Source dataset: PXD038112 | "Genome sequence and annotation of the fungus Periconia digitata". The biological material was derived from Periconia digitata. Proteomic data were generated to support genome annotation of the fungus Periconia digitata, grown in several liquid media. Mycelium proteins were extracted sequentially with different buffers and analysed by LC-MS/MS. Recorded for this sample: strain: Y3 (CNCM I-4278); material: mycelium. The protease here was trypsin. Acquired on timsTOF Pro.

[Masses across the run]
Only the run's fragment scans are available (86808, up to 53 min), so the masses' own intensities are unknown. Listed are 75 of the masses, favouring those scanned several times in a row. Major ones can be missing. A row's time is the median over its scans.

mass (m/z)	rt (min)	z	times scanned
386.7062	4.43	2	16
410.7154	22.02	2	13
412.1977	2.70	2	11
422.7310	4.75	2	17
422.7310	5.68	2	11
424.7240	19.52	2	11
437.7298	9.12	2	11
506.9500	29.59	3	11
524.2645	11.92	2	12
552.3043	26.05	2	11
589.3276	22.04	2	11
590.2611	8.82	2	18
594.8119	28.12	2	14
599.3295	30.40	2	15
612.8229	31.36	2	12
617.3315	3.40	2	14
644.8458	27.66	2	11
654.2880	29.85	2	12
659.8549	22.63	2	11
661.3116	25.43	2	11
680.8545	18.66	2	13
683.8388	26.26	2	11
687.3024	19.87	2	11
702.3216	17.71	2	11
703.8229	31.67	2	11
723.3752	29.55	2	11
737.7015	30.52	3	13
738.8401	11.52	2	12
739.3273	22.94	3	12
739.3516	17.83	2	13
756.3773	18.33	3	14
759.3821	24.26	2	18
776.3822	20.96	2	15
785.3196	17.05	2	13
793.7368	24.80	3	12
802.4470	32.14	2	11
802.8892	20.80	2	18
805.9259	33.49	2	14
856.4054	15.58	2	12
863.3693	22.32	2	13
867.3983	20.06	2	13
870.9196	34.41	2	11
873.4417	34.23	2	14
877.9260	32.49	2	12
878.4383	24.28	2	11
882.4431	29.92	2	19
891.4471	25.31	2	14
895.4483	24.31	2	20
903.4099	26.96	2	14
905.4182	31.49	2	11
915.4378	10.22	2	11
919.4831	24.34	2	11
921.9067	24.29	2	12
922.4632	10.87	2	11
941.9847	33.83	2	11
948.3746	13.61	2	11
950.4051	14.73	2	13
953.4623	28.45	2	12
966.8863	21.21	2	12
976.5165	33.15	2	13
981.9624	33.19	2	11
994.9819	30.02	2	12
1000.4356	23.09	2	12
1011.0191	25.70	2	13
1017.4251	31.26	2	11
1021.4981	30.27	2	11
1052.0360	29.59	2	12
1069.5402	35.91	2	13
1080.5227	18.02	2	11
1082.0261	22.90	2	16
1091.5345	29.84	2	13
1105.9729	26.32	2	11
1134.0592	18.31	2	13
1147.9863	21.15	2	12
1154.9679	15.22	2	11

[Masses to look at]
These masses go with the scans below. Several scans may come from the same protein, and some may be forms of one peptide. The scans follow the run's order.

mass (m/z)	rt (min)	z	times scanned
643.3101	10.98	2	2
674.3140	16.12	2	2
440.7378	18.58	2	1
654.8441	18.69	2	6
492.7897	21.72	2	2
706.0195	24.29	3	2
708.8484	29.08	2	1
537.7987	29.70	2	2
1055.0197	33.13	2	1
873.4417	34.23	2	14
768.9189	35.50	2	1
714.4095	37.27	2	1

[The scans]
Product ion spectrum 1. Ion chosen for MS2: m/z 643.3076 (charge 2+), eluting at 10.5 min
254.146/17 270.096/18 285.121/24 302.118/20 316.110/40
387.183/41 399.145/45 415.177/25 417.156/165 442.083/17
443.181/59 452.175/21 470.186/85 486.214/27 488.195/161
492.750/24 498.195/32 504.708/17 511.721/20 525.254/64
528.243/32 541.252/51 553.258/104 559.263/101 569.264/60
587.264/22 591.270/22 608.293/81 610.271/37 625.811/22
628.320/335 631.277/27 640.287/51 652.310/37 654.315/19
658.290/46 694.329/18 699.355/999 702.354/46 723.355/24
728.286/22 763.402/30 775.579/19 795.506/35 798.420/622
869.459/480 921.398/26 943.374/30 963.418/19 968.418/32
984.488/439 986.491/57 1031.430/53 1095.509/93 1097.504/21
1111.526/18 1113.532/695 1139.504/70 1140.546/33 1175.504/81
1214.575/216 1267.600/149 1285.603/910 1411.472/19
Ion assignments: 628.32 is y(5); 699.36 is y(6); 798.42 is y(7); 869.46 is y(8); 984.49 is y(9); 492.75 is y(9)++; 1113.53 is y(10); 1214.58 is y(11); 417.16 is b(4); 488.20 is b(5); 587.26 is b(6); 1139.50 is b(11); 1095.51 is y(10)-H2O; 399.15 is b(4)-H2O; 470.19 is b(5)-H2O; 640.29 is b(7)-H2O; 504.71 is b(10)-H2O++; 1285.60 is precursor; 316.11 is int. EDA; 415.18 is int. EDAV
Sequence: ATEDAVAAC[+57.0215]HIK 0.99
From: NAD(P)-binding protein (PDIGIT_LOCUS396, A0A9W4U3A2)

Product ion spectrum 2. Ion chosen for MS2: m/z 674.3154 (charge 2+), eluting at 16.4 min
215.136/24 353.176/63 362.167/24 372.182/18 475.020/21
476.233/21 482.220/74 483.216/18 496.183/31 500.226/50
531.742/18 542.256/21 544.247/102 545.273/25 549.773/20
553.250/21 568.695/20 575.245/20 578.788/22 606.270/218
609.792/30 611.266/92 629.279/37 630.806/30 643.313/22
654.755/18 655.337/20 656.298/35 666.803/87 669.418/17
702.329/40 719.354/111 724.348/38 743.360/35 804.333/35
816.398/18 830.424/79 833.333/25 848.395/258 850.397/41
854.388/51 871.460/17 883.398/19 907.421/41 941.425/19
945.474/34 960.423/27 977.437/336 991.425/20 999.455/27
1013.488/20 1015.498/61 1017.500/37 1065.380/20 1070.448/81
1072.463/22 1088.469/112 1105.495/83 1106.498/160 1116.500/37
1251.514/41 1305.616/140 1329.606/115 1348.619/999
Ion assignments: 606.27 is y(5); 719.35 is y(6); 848.40 is y(7); 977.44 is y(8); 1105.50 is y(9); 553.25 is y(9)++; 609.79 is y(10)++; 629.28 is b(5); 999.46 is b(8); 702.33 is y(6)-NH3; 1088.47 is y(9)-NH3; 544.25 is y(9)-H2O++; 353.18 is b(3)-H2O; 482.22 is b(4)-H2O; 611.27 is b(5)-H2O; 724.35 is b(6)-H2O; 215.14 is a(2)
Sequence: ELQEELEQSDK 0.99
From: Translation initiation factor eIF2B subunit beta (PDIGIT_LOCUS11200, A0A9W4XXL9)

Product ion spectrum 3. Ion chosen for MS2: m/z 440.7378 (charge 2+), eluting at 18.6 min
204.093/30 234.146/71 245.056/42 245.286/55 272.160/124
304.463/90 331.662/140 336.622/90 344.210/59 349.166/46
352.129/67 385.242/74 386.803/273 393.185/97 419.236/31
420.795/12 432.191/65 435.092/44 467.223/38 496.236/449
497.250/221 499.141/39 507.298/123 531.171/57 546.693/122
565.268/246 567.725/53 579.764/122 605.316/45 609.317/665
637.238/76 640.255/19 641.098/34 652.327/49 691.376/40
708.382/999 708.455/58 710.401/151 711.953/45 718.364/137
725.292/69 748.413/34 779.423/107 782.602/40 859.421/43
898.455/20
Ion assignments: 234.15 is y(2); 349.17 is y(3); 496.24 is y(4); 609.32 is y(5); 708.38 is y(6); 779.42 is y(7); 272.16 is b(3); 385.24 is b(4); 691.38 is y(6)-NH3
Sequence: TAVLFDSK 0.99
From: FAD/NAD(P)-binding domain-containing protein (PDIGIT_LOCUS10128, A0A9W4UIY3)

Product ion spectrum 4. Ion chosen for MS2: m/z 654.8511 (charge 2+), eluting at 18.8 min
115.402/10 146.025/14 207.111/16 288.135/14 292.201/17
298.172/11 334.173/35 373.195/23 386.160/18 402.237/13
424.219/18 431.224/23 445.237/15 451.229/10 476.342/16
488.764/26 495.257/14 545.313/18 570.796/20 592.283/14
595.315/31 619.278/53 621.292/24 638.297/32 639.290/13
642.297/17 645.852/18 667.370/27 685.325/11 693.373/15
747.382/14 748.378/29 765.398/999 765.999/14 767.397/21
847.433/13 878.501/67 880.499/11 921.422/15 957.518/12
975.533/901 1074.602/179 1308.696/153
Ion assignments: no assignments
Sequence: none found

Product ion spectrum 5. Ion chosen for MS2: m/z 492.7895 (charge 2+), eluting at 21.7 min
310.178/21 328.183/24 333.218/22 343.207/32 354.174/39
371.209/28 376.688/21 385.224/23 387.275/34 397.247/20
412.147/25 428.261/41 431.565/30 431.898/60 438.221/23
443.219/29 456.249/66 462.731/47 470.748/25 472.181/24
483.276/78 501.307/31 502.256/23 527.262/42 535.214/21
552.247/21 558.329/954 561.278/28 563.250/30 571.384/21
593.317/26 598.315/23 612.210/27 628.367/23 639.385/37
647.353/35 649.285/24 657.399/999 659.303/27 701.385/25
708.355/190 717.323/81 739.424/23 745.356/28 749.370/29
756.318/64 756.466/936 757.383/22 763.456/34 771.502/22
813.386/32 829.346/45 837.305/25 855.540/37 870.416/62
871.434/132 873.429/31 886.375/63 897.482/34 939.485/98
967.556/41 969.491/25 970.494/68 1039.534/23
Ion assignments: 387.28 is y(3); 501.31 is y(4); 558.33 is y(5); 657.40 is y(6); 756.47 is y(7); 855.54 is y(8); 328.18 is b(3); 598.32 is b(6); 310.18 is b(3)-H2O
Sequence: EVVVGNIVR 0.99
From: Translation initiation factor eIF2B subunit beta (PDIGIT_LOCUS11200, A0A9W4XXL9)

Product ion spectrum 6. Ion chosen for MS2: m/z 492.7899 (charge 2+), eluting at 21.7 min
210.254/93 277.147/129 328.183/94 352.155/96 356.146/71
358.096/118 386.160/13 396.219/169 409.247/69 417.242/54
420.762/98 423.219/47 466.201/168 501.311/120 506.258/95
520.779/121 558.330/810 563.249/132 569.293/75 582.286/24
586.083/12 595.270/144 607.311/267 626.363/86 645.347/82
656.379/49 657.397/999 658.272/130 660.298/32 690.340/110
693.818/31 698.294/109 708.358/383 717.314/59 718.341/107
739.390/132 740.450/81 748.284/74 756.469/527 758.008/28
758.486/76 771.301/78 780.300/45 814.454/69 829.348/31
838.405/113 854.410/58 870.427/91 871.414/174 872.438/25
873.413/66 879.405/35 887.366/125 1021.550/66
Same precursor as scan 5 and at about the same time. Shared peaks include that scan's b(3), y(4), y(5), y(6) and y(7).
Ion assignments: 501.31 is y(4); 558.33 is y(5); 657.40 is y(6); 756.47 is y(7); 328.18 is b(3)
Sequence: EVVVGNIVR 0.95
From: Translation initiation factor eIF2B subunit beta (PDIGIT_LOCUS11200, A0A9W4XXL9)

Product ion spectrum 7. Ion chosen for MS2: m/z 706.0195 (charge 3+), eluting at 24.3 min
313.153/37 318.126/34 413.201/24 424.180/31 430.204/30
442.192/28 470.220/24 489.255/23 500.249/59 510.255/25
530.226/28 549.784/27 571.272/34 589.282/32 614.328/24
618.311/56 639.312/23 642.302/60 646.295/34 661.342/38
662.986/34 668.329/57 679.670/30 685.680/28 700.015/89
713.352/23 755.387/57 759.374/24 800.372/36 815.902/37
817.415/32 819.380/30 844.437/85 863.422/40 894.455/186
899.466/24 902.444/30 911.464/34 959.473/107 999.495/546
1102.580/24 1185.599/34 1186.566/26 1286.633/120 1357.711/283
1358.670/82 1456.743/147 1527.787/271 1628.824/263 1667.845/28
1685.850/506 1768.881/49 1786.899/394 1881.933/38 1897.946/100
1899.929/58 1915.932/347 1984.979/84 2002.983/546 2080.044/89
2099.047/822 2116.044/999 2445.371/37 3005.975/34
Ion assignments: 618.31 is y(5); 755.39 is y(6); 902.44 is y(7); 999.50 is y(8); 500.25 is y(8)++; 549.78 is y(9)++; 1185.60 is y(10); 1286.63 is y(11); 1357.71 is y(12); 1456.74 is y(13); 1527.79 is y(14); 1628.82 is y(15); 1685.85 is y(16); 1786.90 is y(17); 1915.93 is y(18); 2002.98 is y(19); 668.33 is y(19)+++; 589.28 is b(6); 759.37 is b(8); 1667.85 is y(16)-H2O; 1768.88 is y(17)-H2O; 1897.95 is y(18)-H2O; 1984.98 is y(19)-H2O; 413.20 is b(4)-H2O; 470.22 is b(5)-H2O; 571.27 is b(6)-H2O; 642.30 is b(7)-H2O; 700.02 is precursor-H2O+++; 2116.04 is precursor; 318.13 is int. SET
Sequence: LSETGTAVATSVPFHETNVR 0.99
From: FAD/NAD(P)-binding domain-containing protein (PDIGIT_LOCUS10128, A0A9W4UIY3)

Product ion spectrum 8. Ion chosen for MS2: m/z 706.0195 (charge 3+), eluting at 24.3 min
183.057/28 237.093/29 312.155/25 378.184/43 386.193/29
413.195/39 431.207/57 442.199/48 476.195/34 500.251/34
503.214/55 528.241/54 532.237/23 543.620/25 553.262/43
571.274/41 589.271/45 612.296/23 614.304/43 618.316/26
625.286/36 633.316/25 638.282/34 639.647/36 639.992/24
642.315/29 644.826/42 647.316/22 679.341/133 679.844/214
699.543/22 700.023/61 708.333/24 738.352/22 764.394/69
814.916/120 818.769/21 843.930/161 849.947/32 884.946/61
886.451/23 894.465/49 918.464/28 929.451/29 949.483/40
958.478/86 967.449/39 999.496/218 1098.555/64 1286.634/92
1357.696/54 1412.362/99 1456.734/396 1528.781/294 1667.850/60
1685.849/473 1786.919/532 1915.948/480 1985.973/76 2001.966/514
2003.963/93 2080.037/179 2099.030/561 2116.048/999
Same precursor as scan 7 and at about the same time. Shared peaks include that scan's y(8), y(8)++, y(11), y(12), y(13), y(16), y(17) and y(18).
Ion assignments: 618.32 is y(5); 378.18 is y(6)++; 999.50 is y(8); 500.25 is y(8)++; 1098.56 is y(9); 1286.63 is y(11); 1357.70 is y(12); 679.34 is y(12)++; 1456.73 is y(13); 764.39 is y(14)++; 814.92 is y(15)++; 1685.85 is y(16); 1786.92 is y(17); 1915.95 is y(18); 958.48 is y(18)++; 431.21 is b(4); 589.27 is b(6); 738.35 is y(6)-NH3; 1667.85 is y(16)-H2O; 884.95 is y(17)-H2O++; 949.48 is y(18)-H2O++; 1985.97 is y(19)-NH3; 312.16 is b(3)-H2O; 413.20 is b(4)-H2O; 571.27 is b(6)-H2O; 642.32 is b(7)-H2O; 700.02 is precursor-H2O+++; 2116.05 is precursor; 679.84 is y(12)++ iso1
Sequence: LSETGTAVATSVPFHETNVR 0.99
From: FAD/NAD(P)-binding domain-containing protein (PDIGIT_LOCUS10128, A0A9W4UIY3)

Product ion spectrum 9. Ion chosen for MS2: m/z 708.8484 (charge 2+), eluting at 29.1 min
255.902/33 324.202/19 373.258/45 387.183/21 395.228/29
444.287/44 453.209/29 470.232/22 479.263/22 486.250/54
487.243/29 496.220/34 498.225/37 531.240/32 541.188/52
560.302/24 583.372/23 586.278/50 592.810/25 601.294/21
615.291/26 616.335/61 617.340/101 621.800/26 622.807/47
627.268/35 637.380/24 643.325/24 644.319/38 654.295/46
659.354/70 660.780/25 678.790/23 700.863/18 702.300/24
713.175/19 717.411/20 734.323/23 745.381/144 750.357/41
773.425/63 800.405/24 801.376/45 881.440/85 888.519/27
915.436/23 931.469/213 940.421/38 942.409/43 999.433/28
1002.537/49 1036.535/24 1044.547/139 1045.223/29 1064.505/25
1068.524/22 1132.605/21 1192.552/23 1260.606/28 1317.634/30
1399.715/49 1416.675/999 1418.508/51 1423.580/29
Ion assignments: 373.26 is y(3); 444.29 is y(4); 616.34 is y(6); 745.38 is y(7); 931.47 is y(8); 1044.55 is y(9); 1260.61 is y(11); 1317.63 is y(12); 486.25 is b(5); 801.38 is b(7); 621.80 is y(11)-H2O++; 387.18 is int. GSEL
Sequence: VGSELWEGDAVVR 0.99
From: Phospholipid/glycerol acyltransferase domain-containing protein (PDIGIT_LOCUS1904, A0A9W4XHM9)

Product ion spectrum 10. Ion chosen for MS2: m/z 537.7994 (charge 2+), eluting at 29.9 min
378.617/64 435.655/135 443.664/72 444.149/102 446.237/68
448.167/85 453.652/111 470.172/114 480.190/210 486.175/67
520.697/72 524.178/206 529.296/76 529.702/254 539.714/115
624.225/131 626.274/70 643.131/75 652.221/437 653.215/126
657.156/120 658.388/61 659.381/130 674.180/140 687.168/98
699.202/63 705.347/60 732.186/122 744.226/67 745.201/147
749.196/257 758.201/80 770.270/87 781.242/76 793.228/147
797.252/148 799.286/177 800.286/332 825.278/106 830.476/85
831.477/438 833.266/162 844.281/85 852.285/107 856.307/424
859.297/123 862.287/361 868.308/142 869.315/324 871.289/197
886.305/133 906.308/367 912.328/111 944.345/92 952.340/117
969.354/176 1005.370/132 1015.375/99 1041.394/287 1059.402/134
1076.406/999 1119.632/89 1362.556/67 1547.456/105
Ion assignments: 446.24 is y(4); 658.39 is y(6); 830.48 is y(8); 529.30 is precursor-NH3++
Sequence: LMTAVLPAMK 0.40; or none of these 0.60
From: NAD(P)-binding protein (PDIGIT_LOCUS396, A0A9W4U3A2), if the peptide is right

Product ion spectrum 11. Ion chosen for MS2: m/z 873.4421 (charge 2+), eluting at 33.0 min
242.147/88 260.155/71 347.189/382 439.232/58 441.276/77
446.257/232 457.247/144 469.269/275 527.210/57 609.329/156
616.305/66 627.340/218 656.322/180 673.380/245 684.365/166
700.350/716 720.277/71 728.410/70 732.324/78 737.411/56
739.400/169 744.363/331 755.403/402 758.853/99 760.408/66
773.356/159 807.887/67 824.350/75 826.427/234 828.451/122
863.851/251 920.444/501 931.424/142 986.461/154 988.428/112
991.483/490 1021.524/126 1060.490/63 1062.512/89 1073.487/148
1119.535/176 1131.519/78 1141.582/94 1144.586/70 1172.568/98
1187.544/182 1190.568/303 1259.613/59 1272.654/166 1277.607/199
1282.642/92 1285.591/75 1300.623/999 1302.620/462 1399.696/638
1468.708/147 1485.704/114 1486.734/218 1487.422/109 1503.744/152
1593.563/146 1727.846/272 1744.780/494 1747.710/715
Ion assignments: 260.16 is y(2); 347.19 is y(3); 446.26 is y(4); 673.38 is y(7); 760.41 is y(8); 920.44 is y(9); 991.48 is y(10); 1062.51 is y(11); 1119.54 is y(12); 1190.57 is y(13); 1277.61 is y(14); 242.15 is b(3); 469.27 is b(6); 627.34 is b(8); 684.37 is b(9); 755.40 is b(10); 826.43 is b(11); 986.46 is b(12); 1073.49 is b(13); 1187.54 is b(15); 1300.62 is b(16); 1399.70 is b(17); 1486.73 is b(18); 1172.57 is y(13)-H2O; 1259.61 is y(14)-H2O; 609.33 is b(8)-H2O; 1468.71 is b(18)-H2O; 441.28 is a(6)
Sequence: AVAGAVSAGAAC[+57.0215]SGGIVSQL 0.99
From: FAD/NAD(P)-binding domain-containing protein (PDIGIT_LOCUS10128, A0A9W4UIY3)

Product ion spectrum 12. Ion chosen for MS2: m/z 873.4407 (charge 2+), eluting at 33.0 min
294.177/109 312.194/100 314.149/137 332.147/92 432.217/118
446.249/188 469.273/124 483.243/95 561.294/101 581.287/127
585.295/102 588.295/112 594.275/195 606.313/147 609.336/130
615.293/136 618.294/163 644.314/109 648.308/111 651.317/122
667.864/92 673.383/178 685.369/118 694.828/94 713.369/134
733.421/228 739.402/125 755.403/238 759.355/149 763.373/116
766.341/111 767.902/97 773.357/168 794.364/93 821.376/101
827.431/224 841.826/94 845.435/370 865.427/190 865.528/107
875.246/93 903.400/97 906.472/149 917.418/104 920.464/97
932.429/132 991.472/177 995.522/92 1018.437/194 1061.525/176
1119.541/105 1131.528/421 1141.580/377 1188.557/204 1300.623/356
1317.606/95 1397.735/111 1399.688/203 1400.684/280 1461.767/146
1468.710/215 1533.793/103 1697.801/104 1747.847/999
Same precursor as scan 11 and at about the same time. Recurring here: that scan's b(6), b(10), b(16), b(17), y(7), y(10) and y(12).
Ion assignments: 673.38 is y(7); 991.47 is y(10); 1119.54 is y(12); 469.27 is b(6); 755.40 is b(10); 1300.62 is b(16); 1399.69 is b(17); 609.34 is b(8)-H2O; 1468.71 is b(18)-H2O; 1400.68 is b(17) iso1
Sequence: AVAGAVSAGAAC[+57.0215]SGGIVSQL 0.90
From: FAD/NAD(P)-binding domain-containing protein (PDIGIT_LOCUS10128, A0A9W4UIY3)

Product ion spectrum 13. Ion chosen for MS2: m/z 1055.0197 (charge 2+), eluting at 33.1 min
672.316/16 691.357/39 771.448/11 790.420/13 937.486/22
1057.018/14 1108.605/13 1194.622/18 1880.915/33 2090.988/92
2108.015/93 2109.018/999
Ion assignments: 691.36 is y(7); 790.42 is y(8); 937.49 is y(9); 1194.62 is y(12); 1880.92 is y(18); 672.32 is b(6); 2109.02 is precursor
Sequence: VESVEQNESGLFVAIDSTGK 0.90
From: FAD/NAD(P)-binding domain-containing protein (PDIGIT_LOCUS10128, A0A9W4UIY3)

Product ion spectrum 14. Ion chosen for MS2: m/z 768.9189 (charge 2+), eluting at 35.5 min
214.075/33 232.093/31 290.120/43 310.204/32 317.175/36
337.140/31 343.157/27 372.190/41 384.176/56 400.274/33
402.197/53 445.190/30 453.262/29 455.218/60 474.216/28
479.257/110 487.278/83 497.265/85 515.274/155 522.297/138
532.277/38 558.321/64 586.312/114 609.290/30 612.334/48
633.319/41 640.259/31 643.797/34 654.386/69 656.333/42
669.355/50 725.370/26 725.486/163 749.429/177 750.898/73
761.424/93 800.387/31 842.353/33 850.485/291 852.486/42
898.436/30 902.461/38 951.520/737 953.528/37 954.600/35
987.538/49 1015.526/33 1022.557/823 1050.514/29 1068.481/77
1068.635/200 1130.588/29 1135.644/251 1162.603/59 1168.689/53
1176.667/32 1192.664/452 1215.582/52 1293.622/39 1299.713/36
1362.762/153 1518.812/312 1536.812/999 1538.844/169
Ion assignments: 522.30 is y(4); 749.43 is y(6); 850.49 is y(7); 951.52 is y(8); 1022.56 is y(9); 1135.64 is y(10); 1192.66 is y(11); 1362.76 is y(13); 232.09 is b(3); 402.20 is b(5); 515.27 is b(6); 586.31 is b(7); 902.46 is b(10); 1015.53 is b(11); 1162.60 is b(12); 497.27 is b(6)-H2O; 669.36 is b(8)-H2O; 558.32 is a(7); 987.54 is a(11)
Sequence: SSGIGLATTNLFLSR 0.99
From: NAD(P)-binding protein (PDIGIT_LOCUS396, A0A9W4U3A2)

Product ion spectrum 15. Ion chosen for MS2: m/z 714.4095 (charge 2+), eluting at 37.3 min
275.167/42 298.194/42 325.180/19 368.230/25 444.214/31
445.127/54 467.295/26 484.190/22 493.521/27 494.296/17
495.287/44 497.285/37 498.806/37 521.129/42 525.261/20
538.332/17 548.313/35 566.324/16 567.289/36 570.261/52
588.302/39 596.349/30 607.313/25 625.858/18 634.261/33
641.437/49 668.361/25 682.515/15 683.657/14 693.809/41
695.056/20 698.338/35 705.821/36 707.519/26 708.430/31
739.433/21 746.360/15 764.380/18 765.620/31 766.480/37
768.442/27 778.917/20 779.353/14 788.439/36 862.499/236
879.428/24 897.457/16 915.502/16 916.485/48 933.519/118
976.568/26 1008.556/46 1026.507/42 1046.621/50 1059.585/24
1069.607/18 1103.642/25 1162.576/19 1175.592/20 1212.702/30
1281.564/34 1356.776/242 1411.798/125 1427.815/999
Ion assignments: 494.30 is y(4); 708.43 is y(6); 862.50 is y(8); 1046.62 is y(10); 1103.64 is y(11); 1356.78 is y(14); 495.29 is b(6); 566.32 is b(7); 548.31 is b(7)-H2O; 467.30 is a(6); 538.33 is a(7); 1427.82 is precursor
Sequence: APGVGLAPGLTSFLK 0.99
From: Translation initiation factor eIF2B subunit beta (PDIGIT_LOCUS11200, A0A9W4XXL9)

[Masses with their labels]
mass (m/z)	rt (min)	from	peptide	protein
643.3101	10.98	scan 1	ATEDAVAAC[+57.0215]HIK	NAD(P)-binding protein (A0A9W4U3A2)
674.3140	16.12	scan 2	ELQEELEQSDK	Translation initiation factor eIF2B subunit beta (A0A9W4XXL9)
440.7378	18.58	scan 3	TAVLFDSK	FAD/NAD(P)-binding domain-containing protein (A0A9W4UIY3)
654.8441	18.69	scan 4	no label	-
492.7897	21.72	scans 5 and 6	EVVVGNIVR	Translation initiation factor eIF2B subunit beta (A0A9W4XXL9)
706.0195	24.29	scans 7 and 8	LSETGTAVATSVPFHETNVR	FAD/NAD(P)-binding domain-containing protein (A0A9W4UIY3)
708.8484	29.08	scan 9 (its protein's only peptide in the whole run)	VGSELWEGDAVVR	Phospholipid/glycerol acyltransferase domain-containing protein (A0A9W4XHM9) (rests on one peptide)
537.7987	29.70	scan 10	LMTAVLPAMK (only a guess)	NAD(P)-binding protein (A0A9W4U3A2), if the peptide is right
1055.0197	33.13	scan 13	VESVEQNESGLFVAIDSTGK	FAD/NAD(P)-binding domain-containing protein (A0A9W4UIY3)
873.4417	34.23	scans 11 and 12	AVAGAVSAGAAC[+57.0215]SGGIVSQL	FAD/NAD(P)-binding domain-containing protein (A0A9W4UIY3)
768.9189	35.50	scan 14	SSGIGLATTNLFLSR	NAD(P)-binding protein (A0A9W4U3A2)
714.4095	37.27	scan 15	APGVGLAPGLTSFLK	Translation initiation factor eIF2B subunit beta (A0A9W4XXL9)

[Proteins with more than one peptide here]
- Scans 1 and 14: 2 peptides of NAD(P)-binding protein (PDIGIT_LOCUS396, A0A9W4U3A2). These scans cover residues 15-29 and 65-76 of its 260 residues. Scan 10 may belong here too.
- Scans 2, 5, 6 and 15: 3 peptides of Translation initiation factor eIF2B subunit beta (PDIGIT_LOCUS11200, A0A9W4XXL9). These scans cover residues 2-16, 86-94 and 251-261 of its 484 residues.
- Scans 3, 7, 8, 11, 12 and 13: 4 peptides of FAD/NAD(P)-binding domain-containing protein (PDIGIT_LOCUS10128, A0A9W4UIY3). These scans cover residues 31-38, 85-104, 261-280 and 294-313 of its 313 residues.